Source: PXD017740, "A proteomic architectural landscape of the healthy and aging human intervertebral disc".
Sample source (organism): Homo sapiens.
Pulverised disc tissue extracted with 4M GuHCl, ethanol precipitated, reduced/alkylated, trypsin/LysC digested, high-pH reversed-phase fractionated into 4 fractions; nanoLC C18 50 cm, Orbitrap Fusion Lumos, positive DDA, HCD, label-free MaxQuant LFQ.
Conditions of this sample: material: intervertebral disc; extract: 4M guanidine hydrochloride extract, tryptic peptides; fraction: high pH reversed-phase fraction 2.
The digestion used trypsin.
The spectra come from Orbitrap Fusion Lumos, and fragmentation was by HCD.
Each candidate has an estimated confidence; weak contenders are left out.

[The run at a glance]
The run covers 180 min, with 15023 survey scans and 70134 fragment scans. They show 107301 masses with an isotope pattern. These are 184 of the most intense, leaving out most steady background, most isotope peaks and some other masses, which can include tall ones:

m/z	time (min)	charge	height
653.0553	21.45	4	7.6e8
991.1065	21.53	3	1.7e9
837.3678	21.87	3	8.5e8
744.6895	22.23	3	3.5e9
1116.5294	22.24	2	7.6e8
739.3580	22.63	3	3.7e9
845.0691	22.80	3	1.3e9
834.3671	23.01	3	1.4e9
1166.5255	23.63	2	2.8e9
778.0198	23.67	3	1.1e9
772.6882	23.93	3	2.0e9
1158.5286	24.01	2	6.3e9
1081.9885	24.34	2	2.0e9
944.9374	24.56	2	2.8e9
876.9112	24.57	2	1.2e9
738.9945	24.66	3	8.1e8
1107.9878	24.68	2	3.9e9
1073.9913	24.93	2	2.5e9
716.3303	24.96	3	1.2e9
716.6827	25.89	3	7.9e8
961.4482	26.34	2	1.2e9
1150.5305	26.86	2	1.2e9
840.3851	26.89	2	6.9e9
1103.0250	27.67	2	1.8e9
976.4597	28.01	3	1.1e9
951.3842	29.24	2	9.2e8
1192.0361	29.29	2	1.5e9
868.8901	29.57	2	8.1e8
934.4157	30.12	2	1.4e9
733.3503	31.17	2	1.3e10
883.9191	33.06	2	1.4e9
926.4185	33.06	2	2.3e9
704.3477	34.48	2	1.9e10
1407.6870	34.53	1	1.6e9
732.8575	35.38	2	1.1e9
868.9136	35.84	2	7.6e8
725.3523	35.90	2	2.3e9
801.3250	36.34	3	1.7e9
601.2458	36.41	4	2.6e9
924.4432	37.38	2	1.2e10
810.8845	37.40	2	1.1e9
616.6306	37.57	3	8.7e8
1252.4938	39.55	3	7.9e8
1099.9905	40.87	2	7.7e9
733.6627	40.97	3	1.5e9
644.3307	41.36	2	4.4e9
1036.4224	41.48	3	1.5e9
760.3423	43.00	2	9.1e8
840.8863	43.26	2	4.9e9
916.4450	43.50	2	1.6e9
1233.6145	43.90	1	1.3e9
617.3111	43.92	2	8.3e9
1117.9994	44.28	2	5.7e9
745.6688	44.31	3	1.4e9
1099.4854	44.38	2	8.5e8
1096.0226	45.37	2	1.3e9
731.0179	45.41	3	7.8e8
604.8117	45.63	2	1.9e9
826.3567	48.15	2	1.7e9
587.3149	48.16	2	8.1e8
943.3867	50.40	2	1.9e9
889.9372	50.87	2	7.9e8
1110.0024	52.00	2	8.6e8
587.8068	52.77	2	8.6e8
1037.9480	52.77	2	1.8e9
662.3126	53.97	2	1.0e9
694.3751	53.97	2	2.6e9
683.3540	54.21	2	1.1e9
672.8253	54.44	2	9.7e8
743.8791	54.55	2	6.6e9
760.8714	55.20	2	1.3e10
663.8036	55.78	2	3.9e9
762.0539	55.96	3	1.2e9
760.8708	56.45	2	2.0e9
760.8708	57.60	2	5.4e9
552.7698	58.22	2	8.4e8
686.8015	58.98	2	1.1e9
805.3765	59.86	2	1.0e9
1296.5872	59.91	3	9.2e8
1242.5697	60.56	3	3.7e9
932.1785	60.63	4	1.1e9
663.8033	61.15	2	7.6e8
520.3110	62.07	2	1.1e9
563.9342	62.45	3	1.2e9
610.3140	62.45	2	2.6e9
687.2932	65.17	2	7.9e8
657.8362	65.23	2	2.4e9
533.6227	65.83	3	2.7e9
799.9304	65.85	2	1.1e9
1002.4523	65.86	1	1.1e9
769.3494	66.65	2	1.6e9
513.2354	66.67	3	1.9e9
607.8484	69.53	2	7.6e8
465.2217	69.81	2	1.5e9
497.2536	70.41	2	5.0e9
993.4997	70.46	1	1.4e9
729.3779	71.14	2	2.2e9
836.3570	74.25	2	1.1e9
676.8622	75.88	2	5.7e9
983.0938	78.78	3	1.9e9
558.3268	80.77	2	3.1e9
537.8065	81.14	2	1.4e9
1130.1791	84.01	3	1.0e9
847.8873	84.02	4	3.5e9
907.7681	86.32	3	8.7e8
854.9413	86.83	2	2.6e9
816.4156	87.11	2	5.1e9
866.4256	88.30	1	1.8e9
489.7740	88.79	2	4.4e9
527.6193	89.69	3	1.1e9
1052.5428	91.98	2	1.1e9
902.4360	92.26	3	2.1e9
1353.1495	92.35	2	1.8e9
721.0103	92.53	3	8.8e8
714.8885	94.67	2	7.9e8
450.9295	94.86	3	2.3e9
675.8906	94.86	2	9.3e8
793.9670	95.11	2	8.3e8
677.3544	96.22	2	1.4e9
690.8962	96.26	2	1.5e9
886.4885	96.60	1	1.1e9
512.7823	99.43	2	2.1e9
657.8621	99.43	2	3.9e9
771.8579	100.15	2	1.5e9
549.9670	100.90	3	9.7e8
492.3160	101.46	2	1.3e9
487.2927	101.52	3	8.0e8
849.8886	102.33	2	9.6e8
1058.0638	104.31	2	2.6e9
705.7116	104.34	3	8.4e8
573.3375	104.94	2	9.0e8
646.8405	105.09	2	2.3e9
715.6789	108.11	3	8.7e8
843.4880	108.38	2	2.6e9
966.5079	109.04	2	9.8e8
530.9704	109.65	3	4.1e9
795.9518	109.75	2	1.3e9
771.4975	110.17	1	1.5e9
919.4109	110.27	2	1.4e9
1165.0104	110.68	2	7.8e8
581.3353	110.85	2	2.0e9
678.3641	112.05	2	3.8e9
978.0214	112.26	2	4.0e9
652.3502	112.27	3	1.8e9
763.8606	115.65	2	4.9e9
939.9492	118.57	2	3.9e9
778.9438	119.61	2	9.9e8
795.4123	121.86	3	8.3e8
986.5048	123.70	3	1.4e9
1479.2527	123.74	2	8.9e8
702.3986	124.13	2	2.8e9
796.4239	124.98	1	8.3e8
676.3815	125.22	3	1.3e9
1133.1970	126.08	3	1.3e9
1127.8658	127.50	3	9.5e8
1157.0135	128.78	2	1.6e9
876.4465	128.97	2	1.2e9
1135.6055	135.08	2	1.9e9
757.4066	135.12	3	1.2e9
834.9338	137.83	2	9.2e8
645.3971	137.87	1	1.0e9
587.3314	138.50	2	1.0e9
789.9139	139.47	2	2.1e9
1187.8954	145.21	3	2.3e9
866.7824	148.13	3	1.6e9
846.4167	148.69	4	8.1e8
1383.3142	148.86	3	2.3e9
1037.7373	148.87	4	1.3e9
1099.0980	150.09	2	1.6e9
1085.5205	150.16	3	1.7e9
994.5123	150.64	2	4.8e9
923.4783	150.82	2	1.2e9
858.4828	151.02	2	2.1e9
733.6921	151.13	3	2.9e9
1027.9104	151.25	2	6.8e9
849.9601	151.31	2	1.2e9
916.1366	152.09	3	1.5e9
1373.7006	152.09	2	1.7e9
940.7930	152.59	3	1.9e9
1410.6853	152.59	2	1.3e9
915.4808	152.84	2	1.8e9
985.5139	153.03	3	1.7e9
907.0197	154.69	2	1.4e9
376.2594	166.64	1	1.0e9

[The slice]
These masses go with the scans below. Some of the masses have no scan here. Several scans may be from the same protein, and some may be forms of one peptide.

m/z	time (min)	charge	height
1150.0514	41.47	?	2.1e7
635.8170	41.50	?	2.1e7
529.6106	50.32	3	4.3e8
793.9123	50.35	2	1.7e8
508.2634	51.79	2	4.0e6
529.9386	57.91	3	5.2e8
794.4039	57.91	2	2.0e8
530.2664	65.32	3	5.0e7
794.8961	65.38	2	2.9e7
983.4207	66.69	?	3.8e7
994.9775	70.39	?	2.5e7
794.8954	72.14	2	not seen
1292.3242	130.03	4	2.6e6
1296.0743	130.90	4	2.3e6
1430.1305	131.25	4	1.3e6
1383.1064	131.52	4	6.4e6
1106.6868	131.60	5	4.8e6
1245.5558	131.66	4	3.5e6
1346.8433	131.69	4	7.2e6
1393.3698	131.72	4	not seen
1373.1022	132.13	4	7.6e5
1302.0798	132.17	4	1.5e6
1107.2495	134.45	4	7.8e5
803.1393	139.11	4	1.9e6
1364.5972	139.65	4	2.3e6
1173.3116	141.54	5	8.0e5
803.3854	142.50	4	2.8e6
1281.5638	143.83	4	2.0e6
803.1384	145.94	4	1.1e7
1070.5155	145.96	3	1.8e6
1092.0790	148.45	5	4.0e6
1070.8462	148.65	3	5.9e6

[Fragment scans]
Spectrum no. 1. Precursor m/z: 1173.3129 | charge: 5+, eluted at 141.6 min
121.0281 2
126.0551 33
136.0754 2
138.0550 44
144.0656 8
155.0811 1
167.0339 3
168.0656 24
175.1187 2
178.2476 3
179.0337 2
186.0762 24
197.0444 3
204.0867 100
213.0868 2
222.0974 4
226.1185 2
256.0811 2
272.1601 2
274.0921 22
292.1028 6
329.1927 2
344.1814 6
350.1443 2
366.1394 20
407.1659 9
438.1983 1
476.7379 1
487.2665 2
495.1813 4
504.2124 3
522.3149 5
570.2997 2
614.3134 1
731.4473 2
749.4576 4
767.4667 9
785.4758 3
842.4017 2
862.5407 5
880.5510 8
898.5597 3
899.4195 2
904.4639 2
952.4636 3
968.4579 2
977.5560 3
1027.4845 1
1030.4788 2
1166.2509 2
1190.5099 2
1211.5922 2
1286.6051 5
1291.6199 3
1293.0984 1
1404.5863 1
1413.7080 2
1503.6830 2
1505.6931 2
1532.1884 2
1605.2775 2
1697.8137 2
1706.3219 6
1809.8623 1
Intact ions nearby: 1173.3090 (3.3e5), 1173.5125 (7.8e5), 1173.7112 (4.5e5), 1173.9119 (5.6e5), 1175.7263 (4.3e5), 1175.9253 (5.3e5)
Annotation: -
Candidate peptides: no reliable match

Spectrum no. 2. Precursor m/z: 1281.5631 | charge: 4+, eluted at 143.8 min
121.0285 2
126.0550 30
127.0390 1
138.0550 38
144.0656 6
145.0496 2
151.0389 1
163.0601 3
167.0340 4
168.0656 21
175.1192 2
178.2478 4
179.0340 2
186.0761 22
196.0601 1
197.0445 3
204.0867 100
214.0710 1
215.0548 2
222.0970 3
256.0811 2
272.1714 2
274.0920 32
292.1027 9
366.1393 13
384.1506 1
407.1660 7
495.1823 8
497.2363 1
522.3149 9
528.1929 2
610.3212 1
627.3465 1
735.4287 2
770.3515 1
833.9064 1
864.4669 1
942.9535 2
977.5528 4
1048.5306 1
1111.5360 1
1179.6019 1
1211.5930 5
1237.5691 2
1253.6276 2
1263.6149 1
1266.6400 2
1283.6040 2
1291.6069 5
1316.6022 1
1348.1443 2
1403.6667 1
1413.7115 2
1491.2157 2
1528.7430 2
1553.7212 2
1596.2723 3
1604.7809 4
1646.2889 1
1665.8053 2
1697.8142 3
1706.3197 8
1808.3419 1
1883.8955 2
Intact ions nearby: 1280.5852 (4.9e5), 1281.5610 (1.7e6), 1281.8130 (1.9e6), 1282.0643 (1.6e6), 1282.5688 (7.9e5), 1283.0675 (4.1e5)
Annotation: 175.1192 [y1], 522.3149 [y4], 735.4287 [y6], 864.4669 [y7], 977.5528 [y8], 1179.6019 [y10], 1266.6400 [y11], 1413.7115 [y12], 1528.7430 [y13], 1665.8053 [y14], 1883.8955 [y16], 1048.5306 [y18++], 1211.5930 [y21++], 1291.6069 [y22++], 1348.1443 [y23++], 1491.2157 [y26++], 627.3465 [b6], 1237.5691 [b22++], 1403.6667 [y24-NH3++], 497.2363 [b5-NH3], 610.3212 [b6-NH3], 770.3515 [b7-NH3], 138.0550 [oxonium HexNAc fragment], 144.0656 [oxonium HexNAc fragment], 168.0656 [oxonium HexNAc-2H2O], 186.0761 [oxonium HexNAc-H2O], 204.0867 [oxonium HexNAc], 274.0920 [oxonium NeuAc-H2O], 292.1027 [oxonium NeuAc], 366.1393 [oxonium HexHexNAc], 528.1929 [oxonium Hex2HexNAc], 1604.7809 [Y0++], 1706.3197 [Y1++]
Candidate peptides:
- IN[Glycan:HexNAc4Hex5NeuAc1]GTQIC[Carbamidomethyl]PNDLVAFHDFSSDLENVPHLR at M+1 [90%]
Source protein: Prolargin (PRELP, P51888)

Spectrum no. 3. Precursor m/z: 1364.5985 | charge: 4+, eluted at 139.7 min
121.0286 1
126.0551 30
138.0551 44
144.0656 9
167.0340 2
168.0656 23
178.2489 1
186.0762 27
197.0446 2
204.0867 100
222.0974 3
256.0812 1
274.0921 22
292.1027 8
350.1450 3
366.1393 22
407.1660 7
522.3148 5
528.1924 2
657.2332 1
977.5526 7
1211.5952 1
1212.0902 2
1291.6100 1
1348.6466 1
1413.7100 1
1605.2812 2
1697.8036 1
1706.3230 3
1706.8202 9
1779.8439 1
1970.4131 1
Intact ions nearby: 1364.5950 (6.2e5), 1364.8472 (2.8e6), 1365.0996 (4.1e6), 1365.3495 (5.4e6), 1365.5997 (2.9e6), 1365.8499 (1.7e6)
Annotation: -
Candidate peptides: unidentified

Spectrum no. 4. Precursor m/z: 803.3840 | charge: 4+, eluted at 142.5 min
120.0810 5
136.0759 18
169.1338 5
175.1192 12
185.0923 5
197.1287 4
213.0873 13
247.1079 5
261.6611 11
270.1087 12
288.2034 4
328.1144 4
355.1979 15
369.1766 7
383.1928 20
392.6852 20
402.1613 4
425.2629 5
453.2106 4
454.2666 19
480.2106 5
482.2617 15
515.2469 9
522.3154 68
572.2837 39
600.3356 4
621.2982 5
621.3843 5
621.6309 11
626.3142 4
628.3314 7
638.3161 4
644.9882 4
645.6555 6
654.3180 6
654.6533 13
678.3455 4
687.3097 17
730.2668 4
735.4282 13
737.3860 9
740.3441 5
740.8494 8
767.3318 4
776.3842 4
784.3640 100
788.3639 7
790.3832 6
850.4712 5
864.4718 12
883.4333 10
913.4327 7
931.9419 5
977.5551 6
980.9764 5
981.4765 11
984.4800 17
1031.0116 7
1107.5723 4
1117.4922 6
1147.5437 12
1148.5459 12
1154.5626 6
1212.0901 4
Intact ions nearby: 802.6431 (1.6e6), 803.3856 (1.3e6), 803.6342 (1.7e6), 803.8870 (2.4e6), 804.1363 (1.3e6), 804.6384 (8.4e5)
Annotation: 175.1192 [y1], 288.2034 [y2], 425.2629 [y3], 522.3154 [y4], 261.6611 [y4++], 621.3843 [y5], 735.4282 [y6], 864.4718 [y7], 977.5551 [y8], 1212.0901 [y21++], 515.2469 [b5], 628.3314 [b6], 788.3639 [b7], 1117.4922 [b20++], 1154.5626 [y20-H2O++], 369.1766 [b4-H2O], 600.3356 [a6], 328.1144 [internal-PN[Deamidated]D], 402.1613 [internal-N[Deamidated]GTQ], 120.0810 [imm(F)]
Candidate peptides:
- IN[Deamidated]GTQIC[Carbamidomethyl]PN[Deamidated]DLVAFHDFSSDLENVPHLR [85%]
- other [15%]
Source protein: Prolargin (PRELP, P51888)

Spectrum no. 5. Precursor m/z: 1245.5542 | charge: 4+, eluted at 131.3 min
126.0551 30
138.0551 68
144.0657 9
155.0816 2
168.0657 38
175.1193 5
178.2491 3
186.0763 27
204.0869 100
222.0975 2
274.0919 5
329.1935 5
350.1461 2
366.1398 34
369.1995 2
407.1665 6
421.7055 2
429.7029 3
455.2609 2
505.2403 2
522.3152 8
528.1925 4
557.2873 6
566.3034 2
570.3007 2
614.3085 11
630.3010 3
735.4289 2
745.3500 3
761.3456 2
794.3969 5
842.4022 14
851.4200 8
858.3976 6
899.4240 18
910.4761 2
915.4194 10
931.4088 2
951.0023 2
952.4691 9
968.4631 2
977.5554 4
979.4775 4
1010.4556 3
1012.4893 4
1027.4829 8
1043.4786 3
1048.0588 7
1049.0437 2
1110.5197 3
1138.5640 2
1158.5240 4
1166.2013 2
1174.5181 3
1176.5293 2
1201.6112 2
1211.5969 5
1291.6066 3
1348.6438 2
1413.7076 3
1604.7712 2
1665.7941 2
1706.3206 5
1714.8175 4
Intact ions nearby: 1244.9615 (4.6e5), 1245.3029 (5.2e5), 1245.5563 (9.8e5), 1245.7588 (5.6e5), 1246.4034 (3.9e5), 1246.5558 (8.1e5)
Annotation: 175.1193 [y1], 522.3152 [y4], 735.4289 [y6], 977.5554 [y8], 1413.7076 [y12], 1665.7941 [y14], 1211.5969 [y21++], 1291.6066 [y22++], 138.0551 [oxonium HexNAc fragment], 144.0657 [oxonium HexNAc fragment], 168.0657 [oxonium HexNAc-2H2O], 186.0763 [oxonium HexNAc-H2O], 204.0869 [oxonium HexNAc], 366.1398 [oxonium HexHexNAc], 528.1925 [oxonium Hex2HexNAc], 1604.7712 [Y0++], 1706.3206 [Y1++]
Candidate peptides:
- INGTQIC[Carbamidomethyl]PNDLVAFHDFSSDLENVPHLR plus an N-glycan near 1769 Da; its composition is open, taking the precursor as the M+2 isotope peak [90%]
Source protein: Prolargin (PRELP, P51888)

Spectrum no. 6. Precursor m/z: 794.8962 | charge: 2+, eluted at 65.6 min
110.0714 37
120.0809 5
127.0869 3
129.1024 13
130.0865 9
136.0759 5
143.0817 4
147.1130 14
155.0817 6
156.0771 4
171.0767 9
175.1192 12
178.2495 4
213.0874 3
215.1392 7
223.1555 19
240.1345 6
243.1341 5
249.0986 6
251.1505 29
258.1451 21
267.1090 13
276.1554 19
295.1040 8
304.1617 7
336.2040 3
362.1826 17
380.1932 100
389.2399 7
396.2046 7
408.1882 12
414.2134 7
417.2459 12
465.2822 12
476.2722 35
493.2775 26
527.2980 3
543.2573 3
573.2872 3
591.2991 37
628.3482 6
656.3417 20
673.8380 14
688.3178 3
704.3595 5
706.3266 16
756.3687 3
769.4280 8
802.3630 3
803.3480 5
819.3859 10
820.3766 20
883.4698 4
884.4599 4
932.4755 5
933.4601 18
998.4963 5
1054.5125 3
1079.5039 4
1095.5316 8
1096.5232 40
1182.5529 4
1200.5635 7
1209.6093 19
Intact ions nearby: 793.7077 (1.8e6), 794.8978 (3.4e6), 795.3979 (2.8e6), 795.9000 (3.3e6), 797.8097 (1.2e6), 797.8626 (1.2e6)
Annotation: 147.1130 [y1], 276.1554 [y2], 389.2399 [y3], 476.2722 [y4], 591.2991 [y5], 706.3266 [y6], 820.3766 [y7], 933.4601 [y8], 1096.5232 [y9], 1209.6093 [y10], 673.8380 [y11++], 243.1341 [b2], 380.1932 [b3], 493.2775 [b4], 656.3417 [b5], 769.4280 [b6], 883.4698 [b7], 998.4963 [b8], 1200.5635 [b10], 129.1024 [y1-H2O], 130.0865 [y1-NH3], 258.1451 [y2-H2O], 573.2872 [y5-H2O], 688.3178 [y6-H2O], 802.3630 [y7-H2O], 803.3480 [y7-NH3], 362.1826 [b3-H2O], 1182.5529 [b10-H2O], 215.1392 [a2], 465.2822 [a4], 628.3482 [a5], 223.1555 [internal-HL-CO], 249.0986 [internal-EH-H2O], 251.1505 [internal-HL], 267.1090 [internal-EH], 414.2134 [internal-HLY], 527.2980 [internal-HLYL], 543.2573 [internal-EHLY], 110.0714 [imm(H)], 136.0759 [imm(Y)]
Candidate peptides:
- LEHLYLNN[Deamidated]N[Deamidated]SIEK [99%]
Source protein: Prolargin (PRELP, P51888)

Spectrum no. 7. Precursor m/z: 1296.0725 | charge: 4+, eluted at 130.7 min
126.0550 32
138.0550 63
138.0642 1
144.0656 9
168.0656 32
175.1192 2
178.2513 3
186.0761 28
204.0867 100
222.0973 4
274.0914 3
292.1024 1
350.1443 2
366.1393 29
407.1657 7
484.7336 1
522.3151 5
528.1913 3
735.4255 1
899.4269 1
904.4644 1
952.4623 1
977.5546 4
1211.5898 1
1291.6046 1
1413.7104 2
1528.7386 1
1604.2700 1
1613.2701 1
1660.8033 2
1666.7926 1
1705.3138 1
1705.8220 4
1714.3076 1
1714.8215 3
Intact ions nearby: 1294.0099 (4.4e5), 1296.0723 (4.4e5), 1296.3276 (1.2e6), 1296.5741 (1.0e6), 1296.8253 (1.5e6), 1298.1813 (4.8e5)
Annotation: -
Candidate peptides: no confident match

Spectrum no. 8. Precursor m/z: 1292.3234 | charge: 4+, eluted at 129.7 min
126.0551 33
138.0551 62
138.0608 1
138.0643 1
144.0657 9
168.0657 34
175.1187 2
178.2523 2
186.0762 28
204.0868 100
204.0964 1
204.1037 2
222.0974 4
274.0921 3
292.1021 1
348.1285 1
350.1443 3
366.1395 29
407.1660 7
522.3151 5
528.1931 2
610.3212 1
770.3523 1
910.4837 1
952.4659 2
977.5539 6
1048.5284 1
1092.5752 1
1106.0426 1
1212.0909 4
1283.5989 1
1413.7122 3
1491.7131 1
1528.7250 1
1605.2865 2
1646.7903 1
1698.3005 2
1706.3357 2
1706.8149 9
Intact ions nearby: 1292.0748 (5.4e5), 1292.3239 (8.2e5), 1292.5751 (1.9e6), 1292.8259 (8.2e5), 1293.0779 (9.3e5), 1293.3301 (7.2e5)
Annotation: -
Candidate peptides: no confident match

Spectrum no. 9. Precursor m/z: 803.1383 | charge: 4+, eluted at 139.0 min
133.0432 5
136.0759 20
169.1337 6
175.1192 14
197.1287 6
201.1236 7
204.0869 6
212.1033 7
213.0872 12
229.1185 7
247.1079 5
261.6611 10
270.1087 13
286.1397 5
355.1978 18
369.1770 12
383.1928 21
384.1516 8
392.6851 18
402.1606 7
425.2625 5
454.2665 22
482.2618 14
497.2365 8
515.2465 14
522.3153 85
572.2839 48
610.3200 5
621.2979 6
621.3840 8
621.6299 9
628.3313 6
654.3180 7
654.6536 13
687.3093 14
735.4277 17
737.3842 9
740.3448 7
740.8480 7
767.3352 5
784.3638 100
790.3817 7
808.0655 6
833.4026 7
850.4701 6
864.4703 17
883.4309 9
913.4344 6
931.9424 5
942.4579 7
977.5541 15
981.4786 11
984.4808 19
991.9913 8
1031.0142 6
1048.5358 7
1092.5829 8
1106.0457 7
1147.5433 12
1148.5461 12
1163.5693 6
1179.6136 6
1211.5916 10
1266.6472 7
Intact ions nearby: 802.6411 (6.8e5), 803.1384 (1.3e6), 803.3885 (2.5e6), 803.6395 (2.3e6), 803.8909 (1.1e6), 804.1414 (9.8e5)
Relative to scan 4, the neutral mass is about 0.98 Da lighter. Recurring here: that scan's y1, y3, y4, y4++, y5, y6, y7 and y8. Moved by the same mass, divided by the ion's charge: scan 4's y21++ to 1211.5916.
Annotation: 175.1192 [y1], 425.2625 [y3], 522.3153 [y4], 261.6611 [y4++], 621.3840 [y5], 735.4277 [y6], 864.4703 [y7], 977.5541 [y8], 1092.5829 [y9], 1179.6136 [y10], 1266.6472 [y11], 833.4026 [y14++], 942.4579 [y16++], 991.9913 [y17++], 1048.5358 [y18++], 1106.0457 [y19++], 1211.5916 [y21++], 808.0655 [y21+++], 229.1185 [b2], 286.1397 [b3], 515.2465 [b5], 628.3313 [b6], 369.1770 [b4-H2O], 497.2365 [b5-H2O], 610.3200 [b6-H2O], 201.1236 [a2], 402.1606 [internal-N[Deamidated]GTQ], 133.0432 [imm(C(cam))]
Candidate peptides:
- IN[Deamidated]GTQIC[Carbamidomethyl]PNDLVAFHDFSSDLENVPHLR [98%]
Source protein: Prolargin (PRELP, P51888)

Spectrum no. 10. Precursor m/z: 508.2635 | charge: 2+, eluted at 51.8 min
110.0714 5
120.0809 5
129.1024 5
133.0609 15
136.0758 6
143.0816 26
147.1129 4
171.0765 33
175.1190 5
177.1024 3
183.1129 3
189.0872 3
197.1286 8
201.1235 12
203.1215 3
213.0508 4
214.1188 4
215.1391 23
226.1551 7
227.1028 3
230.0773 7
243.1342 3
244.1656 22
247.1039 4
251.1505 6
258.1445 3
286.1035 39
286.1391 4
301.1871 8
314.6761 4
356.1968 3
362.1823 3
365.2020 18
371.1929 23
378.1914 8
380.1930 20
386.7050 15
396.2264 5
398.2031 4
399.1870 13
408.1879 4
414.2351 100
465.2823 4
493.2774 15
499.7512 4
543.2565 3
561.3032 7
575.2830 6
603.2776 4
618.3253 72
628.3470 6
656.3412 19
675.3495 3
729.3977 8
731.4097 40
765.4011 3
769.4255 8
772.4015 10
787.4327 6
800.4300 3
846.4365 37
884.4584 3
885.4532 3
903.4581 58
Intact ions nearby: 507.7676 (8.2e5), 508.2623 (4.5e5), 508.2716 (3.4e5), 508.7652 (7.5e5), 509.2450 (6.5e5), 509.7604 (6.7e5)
Relative to scan 6, the neutral mass is about 573.27 Da lighter. Recurring here: that scan's b2, b3, b4, b5 and b6. Shifted by that mass: scan 6's y6 to 133.0609 (y1 here), y7 to 247.1039 (y2 here).
Annotation: 133.0609 [y1], 247.1039 [y2], 243.1342 [b2], 380.1930 [b3], 493.2774 [b4], 656.3412 [b5], 769.4255 [b6], 230.0773 [y2-NH3], 362.1823 [b3-H2O], 215.1391 [a2], 465.2823 [a4], 628.3470 [a5], 499.7512 [parent-NH3++], 110.0714 [imm(H)], 136.0758 [imm(Y)]
Candidate peptides:
- LEHLYLNN [85%]
- other [15%]
Source protein: Prolargin (PRELP, P51888)

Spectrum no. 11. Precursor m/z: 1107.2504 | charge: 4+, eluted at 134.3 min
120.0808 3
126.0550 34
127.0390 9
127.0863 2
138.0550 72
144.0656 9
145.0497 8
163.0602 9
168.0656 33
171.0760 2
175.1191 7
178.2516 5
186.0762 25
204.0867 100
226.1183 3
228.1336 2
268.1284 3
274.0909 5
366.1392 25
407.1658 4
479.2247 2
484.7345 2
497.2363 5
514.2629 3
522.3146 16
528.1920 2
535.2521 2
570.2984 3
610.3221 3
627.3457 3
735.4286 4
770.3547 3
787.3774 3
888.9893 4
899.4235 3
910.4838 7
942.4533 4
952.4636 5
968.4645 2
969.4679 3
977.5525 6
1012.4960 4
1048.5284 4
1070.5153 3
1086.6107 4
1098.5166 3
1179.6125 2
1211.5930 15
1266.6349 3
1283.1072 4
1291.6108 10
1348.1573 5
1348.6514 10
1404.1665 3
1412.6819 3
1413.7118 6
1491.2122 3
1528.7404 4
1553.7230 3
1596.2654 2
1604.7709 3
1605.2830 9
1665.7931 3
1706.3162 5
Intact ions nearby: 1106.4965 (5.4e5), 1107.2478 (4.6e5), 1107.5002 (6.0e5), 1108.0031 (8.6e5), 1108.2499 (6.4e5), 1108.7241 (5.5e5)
Annotation: 175.1191 [y1], 522.3146 [y4], 735.4286 [y6], 977.5525 [y8], 1179.6125 [y10], 1266.6349 [y11], 1413.7118 [y12], 1528.7404 [y13], 1665.7931 [y14], 942.4533 [y16++], 1048.5284 [y18++], 1211.5930 [y21++], 1291.6108 [y22++], 1348.1573 [y23++], 1491.2122 [y26++], 228.1336 [b2], 514.2629 [b5], 627.3457 [b6], 787.3774 [b7], 268.1284 [b3-NH3], 497.2363 [b5-NH3], 610.3221 [b6-NH3], 770.3547 [b7-NH3], 138.0550 [oxonium HexNAc fragment], 144.0656 [oxonium HexNAc fragment], 168.0656 [oxonium HexNAc-2H2O], 186.0762 [oxonium HexNAc-H2O], 204.0867 [oxonium HexNAc], 366.1392 [oxonium HexHexNAc], 528.1920 [oxonium Hex2HexNAc], 1604.7709 [Y0++], 1706.3162 [Y1++], 120.0808 [imm(F)], 1348.6514 [y23++ M+1], 1605.2830 [Y0++ M+1]
Candidate peptides:
- IN[Glycan:HexNAc2Hex5]GTQIC[Carbamidomethyl]PNDLVAFHDFSSDLENVPHLR at M+1 [90%]
Source protein: Prolargin (PRELP, P51888)

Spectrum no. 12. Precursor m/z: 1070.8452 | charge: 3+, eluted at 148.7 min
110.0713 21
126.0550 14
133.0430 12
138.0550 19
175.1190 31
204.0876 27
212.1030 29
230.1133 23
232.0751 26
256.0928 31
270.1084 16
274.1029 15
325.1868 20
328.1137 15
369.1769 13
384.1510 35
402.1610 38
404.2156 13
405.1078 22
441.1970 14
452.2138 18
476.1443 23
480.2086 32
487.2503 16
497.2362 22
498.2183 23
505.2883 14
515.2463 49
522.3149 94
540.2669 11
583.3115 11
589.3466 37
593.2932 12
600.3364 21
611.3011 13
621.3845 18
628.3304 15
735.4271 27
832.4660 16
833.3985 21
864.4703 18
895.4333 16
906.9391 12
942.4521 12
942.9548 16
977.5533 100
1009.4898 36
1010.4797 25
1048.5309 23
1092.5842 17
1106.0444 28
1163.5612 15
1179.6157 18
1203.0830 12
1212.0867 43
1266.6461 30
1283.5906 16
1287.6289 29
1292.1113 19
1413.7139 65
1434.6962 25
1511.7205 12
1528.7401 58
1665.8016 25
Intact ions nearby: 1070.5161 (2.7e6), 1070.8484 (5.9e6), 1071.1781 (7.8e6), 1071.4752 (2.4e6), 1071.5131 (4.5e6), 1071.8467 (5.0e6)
Same neutral mass as scan 4, in a different charge state, but 6 min later. Shared peaks include that scan's b6, y1, y4, y5, y6, y7, y8 and y21++.
Annotation: 175.1190 [y1], 522.3149 [y4], 621.3845 [y5], 735.4271 [y6], 864.4703 [y7], 977.5533 [y8], 1092.5842 [y9], 1179.6157 [y10], 1266.6461 [y11], 1413.7139 [y12], 1528.7401 [y13], 1665.8016 [y14], 833.3985 [y14++], 906.9391 [y15++], 942.4521 [y16++], 1048.5309 [y18++], 1106.0444 [y19++], 1163.5612 [y20++], 1212.0867 [y21++], 1292.1113 [y22++], 515.2463 [b5], 628.3304 [b6], 505.2883 [y4-NH3], 1511.7205 [y13-NH3], 1203.0830 [y21-H2O++], 1283.5906 [y22-NH3++], 369.1769 [b4-H2O], 497.2362 [b5-H2O], 498.2183 [b5-NH3], 611.3011 [b6-NH3], 487.2503 [a5], 600.3364 [a6], 212.1030 [internal-TQ-H2O], 230.1133 [internal-TQ], 256.0928 [internal-N[Deamidated]GT-H2O], 274.1029 [internal-N[Deamidated]GT], 328.1137 [internal-PN[Deamidated]D], 402.1610 [internal-N[Deamidated]GTQ], 441.1970 [internal-PN[Deamidated]DL], 540.2669 [internal-PN[Deamidated]DLV], 110.0713 [imm(H)], 133.0430 [imm(C(cam))], 942.9548 [y16++ M+1]
Candidate peptides:
- IN[Deamidated]GTQIC[Carbamidomethyl]PN[Deamidated]DLVAFHDFSSDLENVPHLR [95%]
Source protein: Prolargin (PRELP, P51888)

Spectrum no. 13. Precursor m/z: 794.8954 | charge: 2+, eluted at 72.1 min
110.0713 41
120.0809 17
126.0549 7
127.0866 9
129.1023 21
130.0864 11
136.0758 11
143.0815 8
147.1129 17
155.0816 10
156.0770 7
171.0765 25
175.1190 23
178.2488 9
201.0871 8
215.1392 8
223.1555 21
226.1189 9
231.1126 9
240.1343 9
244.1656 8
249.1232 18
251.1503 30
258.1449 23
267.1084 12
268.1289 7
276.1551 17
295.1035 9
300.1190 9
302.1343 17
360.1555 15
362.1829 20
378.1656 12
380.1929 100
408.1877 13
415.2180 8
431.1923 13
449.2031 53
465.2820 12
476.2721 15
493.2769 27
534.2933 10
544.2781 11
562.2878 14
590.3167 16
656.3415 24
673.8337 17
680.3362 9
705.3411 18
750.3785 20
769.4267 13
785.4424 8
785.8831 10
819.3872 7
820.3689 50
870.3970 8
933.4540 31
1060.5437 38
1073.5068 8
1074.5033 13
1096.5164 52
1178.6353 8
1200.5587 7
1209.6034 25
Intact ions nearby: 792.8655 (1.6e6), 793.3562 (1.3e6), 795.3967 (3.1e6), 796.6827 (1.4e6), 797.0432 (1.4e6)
The same precursor as scan 6, but 7 min later. A modification may sit on another residue here, which would move the fragments between the two sites. The peaks in common include that scan's y1, y2, y4, y7, y8, y9, y10 and y11++.
Annotation: 147.1129 [y1], 276.1551 [y2], 476.2721 [y4], 590.3167 [y5], 705.3411 [y6], 820.3689 [y7], 933.4540 [y8], 1096.5164 [y9], 1209.6034 [y10], 673.8337 [y11++], 380.1929 [b3], 493.2769 [b4], 656.3415 [b5], 769.4267 [b6], 1200.5587 [b10], 129.1023 [y1-H2O], 130.0864 [y1-NH3], 258.1449 [y2-H2O], 362.1829 [b3-H2O], 215.1392 [a2], 465.2820 [a4], 223.1555 [internal-HL-CO], 251.1503 [internal-HL], 267.1084 [internal-EH], 110.0713 [imm(H)], 136.0758 [imm(Y)]
Candidate peptides:
- LEHLYLN[Deamidated]N[Deamidated]NSIEK [85%]
- LEHLYLN[Deamidated]NN[Deamidated]SIEK [10%]
Source protein: Prolargin (PRELP, P51888)

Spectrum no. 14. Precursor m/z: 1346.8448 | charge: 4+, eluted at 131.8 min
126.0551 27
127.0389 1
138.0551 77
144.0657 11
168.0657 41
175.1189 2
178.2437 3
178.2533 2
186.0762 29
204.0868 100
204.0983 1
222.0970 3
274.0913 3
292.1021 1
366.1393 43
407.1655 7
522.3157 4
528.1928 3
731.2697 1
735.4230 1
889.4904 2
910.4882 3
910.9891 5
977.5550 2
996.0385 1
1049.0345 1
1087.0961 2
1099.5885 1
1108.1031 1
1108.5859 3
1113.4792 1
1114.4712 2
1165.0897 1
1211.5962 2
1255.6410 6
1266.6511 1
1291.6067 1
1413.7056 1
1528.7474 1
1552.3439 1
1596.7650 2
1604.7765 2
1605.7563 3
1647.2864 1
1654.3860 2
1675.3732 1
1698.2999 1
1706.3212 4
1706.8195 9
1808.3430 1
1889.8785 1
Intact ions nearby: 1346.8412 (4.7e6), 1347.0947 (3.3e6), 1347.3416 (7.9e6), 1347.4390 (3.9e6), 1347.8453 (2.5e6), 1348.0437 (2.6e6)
Annotation: 175.1189 [y1], 522.3157 [y4], 735.4230 [y6], 977.5550 [y8], 1266.6511 [y11], 1413.7056 [y12], 1528.7474 [y13], 1211.5962 [y21++], 1291.6067 [y22++], 1113.4792 [b10], 138.0551 [oxonium HexNAc fragment], 144.0657 [oxonium HexNAc fragment], 168.0657 [oxonium HexNAc-2H2O], 186.0762 [oxonium HexNAc-H2O], 204.0868 [oxonium HexNAc], 366.1393 [oxonium HexHexNAc], 528.1928 [oxonium Hex2HexNAc], 1604.7765 [Y0++], 1706.3212 [Y1++], 1706.8195 [Y1++ M+1]
Candidate peptides:
- INGTQIC[Carbamidomethyl]PNDLVAFHDFSSDLENVPHLR plus an N-glycan near 2175 Da; its composition is open, taking the precursor as the M+1 isotope peak [90%]
Source protein: Prolargin (PRELP, P51888)

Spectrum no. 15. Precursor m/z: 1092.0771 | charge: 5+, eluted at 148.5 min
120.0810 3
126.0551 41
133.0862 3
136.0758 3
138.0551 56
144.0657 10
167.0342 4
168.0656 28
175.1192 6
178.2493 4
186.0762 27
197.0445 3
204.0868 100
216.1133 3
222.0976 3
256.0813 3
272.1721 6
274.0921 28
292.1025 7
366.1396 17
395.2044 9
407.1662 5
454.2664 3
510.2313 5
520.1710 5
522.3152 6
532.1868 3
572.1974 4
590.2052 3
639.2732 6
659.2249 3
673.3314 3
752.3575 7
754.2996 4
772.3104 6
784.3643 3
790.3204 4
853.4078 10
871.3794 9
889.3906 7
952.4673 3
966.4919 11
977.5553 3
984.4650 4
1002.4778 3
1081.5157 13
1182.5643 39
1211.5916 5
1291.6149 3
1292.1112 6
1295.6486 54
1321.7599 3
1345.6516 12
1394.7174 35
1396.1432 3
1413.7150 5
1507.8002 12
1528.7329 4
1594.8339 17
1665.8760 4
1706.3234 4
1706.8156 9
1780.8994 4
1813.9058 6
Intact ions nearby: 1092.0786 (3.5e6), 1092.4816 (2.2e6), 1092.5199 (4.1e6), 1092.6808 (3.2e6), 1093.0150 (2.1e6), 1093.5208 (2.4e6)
Annotation: -
Candidate peptides: no peptide assigned

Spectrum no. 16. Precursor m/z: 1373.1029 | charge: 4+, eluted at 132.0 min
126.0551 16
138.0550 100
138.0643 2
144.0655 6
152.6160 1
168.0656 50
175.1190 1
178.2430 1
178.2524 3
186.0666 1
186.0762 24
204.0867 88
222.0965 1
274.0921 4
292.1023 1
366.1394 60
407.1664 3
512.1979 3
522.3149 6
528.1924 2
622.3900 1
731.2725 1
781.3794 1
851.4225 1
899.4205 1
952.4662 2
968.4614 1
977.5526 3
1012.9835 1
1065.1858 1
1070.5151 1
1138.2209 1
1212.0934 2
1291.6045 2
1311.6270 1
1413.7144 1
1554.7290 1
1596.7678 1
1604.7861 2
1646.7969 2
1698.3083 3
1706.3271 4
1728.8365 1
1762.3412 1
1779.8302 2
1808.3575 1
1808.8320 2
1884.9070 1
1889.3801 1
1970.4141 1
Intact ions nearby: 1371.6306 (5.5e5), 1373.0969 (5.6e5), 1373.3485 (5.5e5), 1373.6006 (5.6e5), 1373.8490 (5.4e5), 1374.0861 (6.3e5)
Annotation: -
Candidate peptides: no reliable match

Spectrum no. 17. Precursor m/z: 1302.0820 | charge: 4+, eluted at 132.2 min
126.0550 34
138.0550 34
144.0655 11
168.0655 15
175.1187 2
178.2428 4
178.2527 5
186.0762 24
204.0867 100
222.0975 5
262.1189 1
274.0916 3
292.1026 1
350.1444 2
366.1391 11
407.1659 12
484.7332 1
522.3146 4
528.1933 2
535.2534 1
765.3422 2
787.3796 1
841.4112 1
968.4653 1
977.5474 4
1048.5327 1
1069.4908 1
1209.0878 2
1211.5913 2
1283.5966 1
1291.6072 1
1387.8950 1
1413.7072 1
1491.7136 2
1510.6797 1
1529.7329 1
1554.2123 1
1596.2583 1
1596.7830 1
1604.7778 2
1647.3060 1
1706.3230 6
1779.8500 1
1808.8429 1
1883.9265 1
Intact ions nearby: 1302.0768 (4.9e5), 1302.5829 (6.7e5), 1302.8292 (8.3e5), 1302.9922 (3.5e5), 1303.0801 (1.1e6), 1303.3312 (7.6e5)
Annotation: 175.1187 [y1], 522.3146 [y4], 977.5474 [y8], 1413.7072 [y12], 1048.5327 [y18++], 1211.5913 [y21++], 1291.6072 [y22++], 787.3796 [b7], 138.0550 [oxonium HexNAc fragment], 144.0655 [oxonium HexNAc fragment], 168.0655 [oxonium HexNAc-2H2O], 186.0762 [oxonium HexNAc-H2O], 204.0867 [oxonium HexNAc], 274.0916 [oxonium NeuAc-H2O], 292.1026 [oxonium NeuAc], 366.1391 [oxonium HexHexNAc], 528.1933 [oxonium Hex2HexNAc], 1604.7778 [Y0++], 1706.3230 [Y1++]
Candidate peptides:
- IN[Glycan:HexNAc6Hex3NeuAc1]GTQIC[Carbamidomethyl]PNDLVAFHDFSSDLENVPHLR at M+1 [90%]
Source protein: Prolargin (PRELP, P51888)

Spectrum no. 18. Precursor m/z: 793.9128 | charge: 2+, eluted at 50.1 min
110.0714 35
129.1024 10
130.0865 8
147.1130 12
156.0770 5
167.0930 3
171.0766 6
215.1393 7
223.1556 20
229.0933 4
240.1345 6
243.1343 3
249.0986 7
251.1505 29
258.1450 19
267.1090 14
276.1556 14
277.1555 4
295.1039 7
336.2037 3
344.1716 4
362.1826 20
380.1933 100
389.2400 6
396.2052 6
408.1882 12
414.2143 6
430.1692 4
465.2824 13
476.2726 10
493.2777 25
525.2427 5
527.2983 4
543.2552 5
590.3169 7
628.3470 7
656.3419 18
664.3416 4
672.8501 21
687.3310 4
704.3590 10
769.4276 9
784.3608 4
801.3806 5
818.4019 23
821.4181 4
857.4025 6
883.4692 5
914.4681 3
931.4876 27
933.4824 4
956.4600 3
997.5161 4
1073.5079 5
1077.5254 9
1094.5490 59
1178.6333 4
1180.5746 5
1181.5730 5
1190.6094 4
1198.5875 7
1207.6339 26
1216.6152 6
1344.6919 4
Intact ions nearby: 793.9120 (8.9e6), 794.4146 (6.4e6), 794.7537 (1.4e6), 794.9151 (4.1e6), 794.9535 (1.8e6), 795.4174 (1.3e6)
Relative to scan 13, this peptide measures about 1.97 Da lighter. Recurring here: scan 13's b3, b4, b5, b6, y1, y2, y4 and y5. Shifted by that mass: that scan's b10 to 1198.5875, y7 to 818.4019, y8 to 931.4876, y9 to 1094.5490, y10 to 1207.6339.
Annotation: 147.1130 [y1], 276.1556 [y2], 389.2400 [y3], 476.2726 [y4], 590.3169 [y5], 704.3590 [y6], 818.4019 [y7], 931.4876 [y8], 1094.5490 [y9], 1207.6339 [y10], 1344.6919 [y11], 672.8501 [y11++], 243.1343 [b2], 380.1933 [b3], 493.2777 [b4], 656.3419 [b5], 769.4276 [b6], 883.4692 [b7], 997.5161 [b8], 1198.5875 [b10], 129.1024 [y1-H2O], 130.0865 [y1-NH3], 258.1450 [y2-H2O], 687.3310 [y6-NH3], 344.1716 [y6-NH3++], 801.3806 [y7-NH3], 914.4681 [y8-NH3], 1077.5254 [y9-NH3], 1190.6094 [y10-NH3], 664.3416 [y11-NH3++], 362.1826 [b3-H2O], 1180.5746 [b10-H2O], 215.1393 [a2], 465.2824 [a4], 628.3470 [a5], 223.1556 [internal-HL-CO], 229.0933 [internal-NN], 249.0986 [internal-EH-H2O], 251.1505 [internal-HL], 267.1090 [internal-EH], 277.1555 [internal-LY], 414.2143 [internal-HLY], 430.1692 [internal-NNNS], 527.2983 [internal-HLYL], 543.2552 [internal-EHLY], 110.0714 [imm(H)], 1181.5730 [b10-H2O M+1]
Candidate peptides:
- LEHLYLNNNSIEK [99%]
Source protein: Prolargin (PRELP, P51888)

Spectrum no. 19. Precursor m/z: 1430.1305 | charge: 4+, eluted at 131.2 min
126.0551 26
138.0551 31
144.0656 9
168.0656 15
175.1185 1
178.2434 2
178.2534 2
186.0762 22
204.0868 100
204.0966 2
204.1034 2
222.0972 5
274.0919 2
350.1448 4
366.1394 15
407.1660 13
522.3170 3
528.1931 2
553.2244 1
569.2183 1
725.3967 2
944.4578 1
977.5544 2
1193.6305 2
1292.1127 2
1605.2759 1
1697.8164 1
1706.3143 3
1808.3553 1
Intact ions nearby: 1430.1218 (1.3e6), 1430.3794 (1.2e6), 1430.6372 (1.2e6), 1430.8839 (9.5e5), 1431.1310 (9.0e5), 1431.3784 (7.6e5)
Annotation: -
Candidate peptides: unknown

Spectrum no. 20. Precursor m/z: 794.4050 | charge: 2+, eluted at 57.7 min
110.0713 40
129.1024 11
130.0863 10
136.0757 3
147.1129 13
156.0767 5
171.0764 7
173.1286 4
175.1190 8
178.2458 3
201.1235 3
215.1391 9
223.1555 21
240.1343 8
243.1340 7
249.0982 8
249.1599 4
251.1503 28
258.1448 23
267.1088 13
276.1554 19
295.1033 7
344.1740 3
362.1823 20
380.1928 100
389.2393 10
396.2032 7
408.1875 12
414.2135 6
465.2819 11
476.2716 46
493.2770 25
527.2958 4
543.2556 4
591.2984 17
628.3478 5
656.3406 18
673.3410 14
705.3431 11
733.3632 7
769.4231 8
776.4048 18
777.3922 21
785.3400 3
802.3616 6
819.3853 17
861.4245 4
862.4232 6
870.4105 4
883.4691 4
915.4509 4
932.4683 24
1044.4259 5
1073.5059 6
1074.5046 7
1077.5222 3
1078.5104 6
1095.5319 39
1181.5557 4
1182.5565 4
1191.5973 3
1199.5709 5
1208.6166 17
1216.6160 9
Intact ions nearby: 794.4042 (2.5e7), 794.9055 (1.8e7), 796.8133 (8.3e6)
Compared with scan 13, this peptide measures about 0.98 Da lighter. Shared peaks include that scan's b3, b4, b5, b6, y1, y2, y4 and y6. Shifted by that mass: that scan's b10 to 1199.5709, y7 to 819.3853, y8 to 932.4683, y9 to 1095.5319, y10 to 1208.6166.
Annotation: 147.1129 [y1], 276.1554 [y2], 389.2393 [y3], 476.2716 [y4], 591.2984 [y5], 705.3431 [y6], 819.3853 [y7], 932.4683 [y8], 1095.5319 [y9], 1208.6166 [y10], 673.3410 [y11++], 243.1340 [b2], 380.1928 [b3], 493.2770 [b4], 656.3406 [b5], 769.4231 [b6], 883.4691 [b7], 1199.5709 [b10], 129.1024 [y1-H2O], 130.0863 [y1-NH3], 258.1448 [y2-H2O], 802.3616 [y7-NH3], 1077.5222 [y9-H2O], 1078.5104 [y9-NH3], 1191.5973 [y10-NH3], 362.1823 [b3-H2O], 1181.5557 [b10-H2O], 215.1391 [a2], 465.2819 [a4], 628.3478 [a5], 173.1286 [internal-SI-CO], 201.1235 [internal-SI], 223.1555 [internal-HL-CO], 249.0982 [internal-EH-H2O], 251.1503 [internal-HL], 267.1088 [internal-EH], 414.2135 [internal-HLY], 527.2958 [internal-HLYL], 543.2556 [internal-EHLY], 110.0713 [imm(H)], 136.0757 [imm(Y)], 1182.5565 [b10-H2O M+1]
Candidate peptides:
- LEHLYLNNN[Deamidated]SIEK [98%]
Source protein: Prolargin (PRELP, P51888)

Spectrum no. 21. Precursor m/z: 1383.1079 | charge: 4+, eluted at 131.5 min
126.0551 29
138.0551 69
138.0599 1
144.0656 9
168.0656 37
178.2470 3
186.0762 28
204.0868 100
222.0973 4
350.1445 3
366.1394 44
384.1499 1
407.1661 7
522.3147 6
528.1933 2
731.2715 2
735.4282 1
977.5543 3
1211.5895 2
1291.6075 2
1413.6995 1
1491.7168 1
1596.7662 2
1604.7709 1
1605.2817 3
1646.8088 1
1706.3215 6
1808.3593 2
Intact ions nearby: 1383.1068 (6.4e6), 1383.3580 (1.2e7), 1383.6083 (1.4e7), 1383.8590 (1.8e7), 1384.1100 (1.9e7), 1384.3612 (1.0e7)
Annotation: 522.3147 [y4], 735.4282 [y6], 977.5543 [y8], 1413.6995 [y12], 1211.5895 [y21++], 1291.6075 [y22++], 138.0551 [oxonium HexNAc fragment], 144.0656 [oxonium HexNAc fragment], 168.0656 [oxonium HexNAc-2H2O], 186.0762 [oxonium HexNAc-H2O], 204.0868 [oxonium HexNAc], 366.1394 [oxonium HexHexNAc], 528.1933 [oxonium Hex2HexNAc], 1604.7709 [Y0++], 1706.3215 [Y1++], 1605.2817 [Y0++ M+1]
Candidate peptides:
- INGTQIC[Carbamidomethyl]PNDLVAFHDFSSDLENVPHLR plus an N-glycan near 2321 Da; its composition is open [90%]
Source protein: Prolargin (PRELP, P51888)

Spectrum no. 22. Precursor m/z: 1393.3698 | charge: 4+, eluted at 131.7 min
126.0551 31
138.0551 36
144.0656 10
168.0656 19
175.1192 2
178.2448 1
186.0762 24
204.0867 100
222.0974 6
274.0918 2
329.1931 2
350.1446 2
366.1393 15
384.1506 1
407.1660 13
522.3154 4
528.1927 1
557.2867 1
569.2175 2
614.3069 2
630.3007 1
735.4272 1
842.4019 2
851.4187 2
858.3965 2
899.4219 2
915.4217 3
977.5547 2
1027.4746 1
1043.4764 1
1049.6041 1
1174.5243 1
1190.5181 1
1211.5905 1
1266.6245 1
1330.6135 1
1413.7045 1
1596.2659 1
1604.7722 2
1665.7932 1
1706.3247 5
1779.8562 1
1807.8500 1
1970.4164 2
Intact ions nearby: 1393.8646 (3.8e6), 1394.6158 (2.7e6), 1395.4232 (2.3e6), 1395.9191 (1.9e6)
Annotation: 175.1192 [y1], 522.3154 [y4], 735.4272 [y6], 977.5547 [y8], 1413.7045 [y12], 1665.7932 [y14], 1211.5905 [y21++], 138.0551 [oxonium HexNAc fragment], 144.0656 [oxonium HexNAc fragment], 168.0656 [oxonium HexNAc-2H2O], 186.0762 [oxonium HexNAc-H2O], 204.0867 [oxonium HexNAc], 366.1393 [oxonium HexHexNAc], 528.1927 [oxonium Hex2HexNAc], 1604.7722 [Y0++], 1706.3247 [Y1++], 1807.8500 [Y2++]
Candidate peptides:
- INGTQIC[Carbamidomethyl]PNDLVAFHDFSSDLENVPHLR carrying about 2362 Da of N-glycan of unsettled composition [90%]
Source protein: Prolargin (PRELP, P51888)

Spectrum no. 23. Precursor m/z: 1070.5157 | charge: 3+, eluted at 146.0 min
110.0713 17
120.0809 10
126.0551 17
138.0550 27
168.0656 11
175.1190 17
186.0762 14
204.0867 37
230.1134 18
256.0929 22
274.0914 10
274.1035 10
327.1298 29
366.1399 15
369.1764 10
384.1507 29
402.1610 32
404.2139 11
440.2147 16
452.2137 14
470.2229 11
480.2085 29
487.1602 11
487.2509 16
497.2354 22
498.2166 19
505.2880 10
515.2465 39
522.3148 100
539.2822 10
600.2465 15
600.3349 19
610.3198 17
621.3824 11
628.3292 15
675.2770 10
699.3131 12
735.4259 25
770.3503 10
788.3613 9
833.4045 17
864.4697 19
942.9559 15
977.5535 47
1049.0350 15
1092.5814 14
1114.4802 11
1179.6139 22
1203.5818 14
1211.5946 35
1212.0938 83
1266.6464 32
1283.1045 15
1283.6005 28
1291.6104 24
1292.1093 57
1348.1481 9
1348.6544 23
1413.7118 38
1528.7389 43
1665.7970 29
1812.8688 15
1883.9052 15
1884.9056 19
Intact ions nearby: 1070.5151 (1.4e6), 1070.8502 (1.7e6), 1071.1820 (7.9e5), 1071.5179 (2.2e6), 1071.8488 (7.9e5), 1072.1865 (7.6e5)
The same neutral mass as scan 9, in a different charge state, but 7 min later. Shared peaks include that scan's y6, y7, y8, y9, y10, y11, y14++ and y21++.
Annotation: 175.1190 [y1], 522.3148 [y4], 621.3824 [y5], 735.4259 [y6], 864.4697 [y7], 977.5535 [y8], 1092.5814 [y9], 1179.6139 [y10], 1266.6464 [y11], 1413.7118 [y12], 1528.7389 [y13], 1665.7970 [y14], 833.4045 [y14++], 1812.8688 [y15], 1883.9052 [y16], 1211.5946 [y21++], 1291.6104 [y22++], 1348.1481 [y23++], 515.2465 [b5], 628.3292 [b6], 788.3613 [b7], 1114.4802 [b10], 505.2880 [y4-NH3], 1283.1045 [y22-NH3++], 369.1764 [b4-H2O], 497.2354 [b5-H2O], 498.2166 [b5-NH3], 610.3198 [b6-H2O], 770.3503 [b7-H2O], 487.2509 [a5], 600.3349 [a6], 230.1134 [internal-TQ], 256.0929 [internal-N[Deamidated]GT-H2O], 274.1035 [internal-N[Deamidated]GT], 327.1298 [internal-PND], 402.1610 [internal-N[Deamidated]GTQ], 440.2147 [internal-PNDL], 487.1602 [internal-C[Carbamidomethyl]PND], 539.2822 [internal-PNDLV], 110.0713 [imm(H)], 120.0809 [imm(F)], 1212.0938 [y21++ M+1], 1283.6005 [y22-NH3++ M+1], 1292.1093 [y22++ M+1], 1348.6544 [y23++ M+1], 1884.9056 [y16 M+1]
Candidate peptides:
- IN[Deamidated]GTQIC[Carbamidomethyl]PNDLVAFHDFSSDLENVPHLR [95%]
Source protein: Prolargin (PRELP, P51888)

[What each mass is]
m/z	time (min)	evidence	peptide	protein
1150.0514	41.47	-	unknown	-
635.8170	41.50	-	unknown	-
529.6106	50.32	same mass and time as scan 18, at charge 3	LEHLYLNNNSIEK	PRELP
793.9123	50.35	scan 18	LEHLYLNNNSIEK	PRELP
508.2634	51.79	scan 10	LEHLYLNN	PRELP
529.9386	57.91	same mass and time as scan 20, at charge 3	LEHLYLNNN[Deamidated]SIEK	PRELP
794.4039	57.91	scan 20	LEHLYLNNN[Deamidated]SIEK	PRELP
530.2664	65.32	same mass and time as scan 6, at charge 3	LEHLYLNN[Deamidated]N[Deamidated]SIEK	PRELP
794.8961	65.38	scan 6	LEHLYLNN[Deamidated]N[Deamidated]SIEK	PRELP
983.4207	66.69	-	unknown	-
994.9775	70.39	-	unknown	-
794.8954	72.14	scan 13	LEHLYLN[Deamidated]N[Deamidated]NSIEK (site uncertain)	PRELP
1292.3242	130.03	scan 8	unknown	-
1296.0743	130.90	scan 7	unknown	-
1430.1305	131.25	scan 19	unknown	-
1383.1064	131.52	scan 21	INGTQIC[Carbamidomethyl]PNDLVAFHDFSSDLENVPHLR, glycosylated (about 2321 Da of glycan, composition uncertain)	PRELP
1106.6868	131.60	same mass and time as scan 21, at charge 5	INGTQIC[Carbamidomethyl]PNDLVAFHDFSSDLENVPHLR plus an N-glycan near 2321 Da; its composition is open	PRELP
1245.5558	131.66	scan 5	INGTQIC[Carbamidomethyl]PNDLVAFHDFSSDLENVPHLR with an N-glycan of about 1769 Da, composition not settled, taking the precursor as the M+2 isotope peak	PRELP
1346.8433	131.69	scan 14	INGTQIC[Carbamidomethyl]PNDLVAFHDFSSDLENVPHLR plus an N-glycan near 2175 Da; its composition is open, taking the precursor as the M+1 isotope peak	PRELP
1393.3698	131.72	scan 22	INGTQIC[Carbamidomethyl]PNDLVAFHDFSSDLENVPHLR plus an N-glycan near 2362 Da; its composition is open	PRELP
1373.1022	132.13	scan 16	unknown	-
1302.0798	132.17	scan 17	IN[Glycan:HexNAc6Hex3NeuAc1]GTQIC[Carbamidomethyl]PNDLVAFHDFSSDLENVPHLR at M+1	PRELP
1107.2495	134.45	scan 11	IN[Glycan:HexNAc2Hex5]GTQIC[Carbamidomethyl]PNDLVAFHDFSSDLENVPHLR at M+1	PRELP
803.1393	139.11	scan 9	IN[Deamidated]GTQIC[Carbamidomethyl]PNDLVAFHDFSSDLENVPHLR	PRELP
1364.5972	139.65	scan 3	unknown	-
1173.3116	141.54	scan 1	unknown	-
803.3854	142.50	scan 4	IN[Deamidated]GTQIC[Carbamidomethyl]PN[Deamidated]DLVAFHDFSSDLENVPHLR	PRELP
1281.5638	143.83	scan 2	IN[Glycan:HexNAc4Hex5NeuAc1]GTQIC[Carbamidomethyl]PNDLVAFHDFSSDLENVPHLR at M+1	PRELP
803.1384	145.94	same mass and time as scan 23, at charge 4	IN[Deamidated]GTQIC[Carbamidomethyl]PNDLVAFHDFSSDLENVPHLR	PRELP
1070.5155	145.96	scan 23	IN[Deamidated]GTQIC[Carbamidomethyl]PNDLVAFHDFSSDLENVPHLR	PRELP
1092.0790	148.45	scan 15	unknown	-
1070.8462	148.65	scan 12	IN[Deamidated]GTQIC[Carbamidomethyl]PN[Deamidated]DLVAFHDFSSDLENVPHLR	PRELP

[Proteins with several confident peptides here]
- Scans 2, 4, 5, 6, 9, 10, 11, 12, 13, 14, 17, 18, 20, 21, 22 and 23: 3 peptides of Prolargin (PRELP, P51888). These scans cover residues 313-353 of its 382 residues.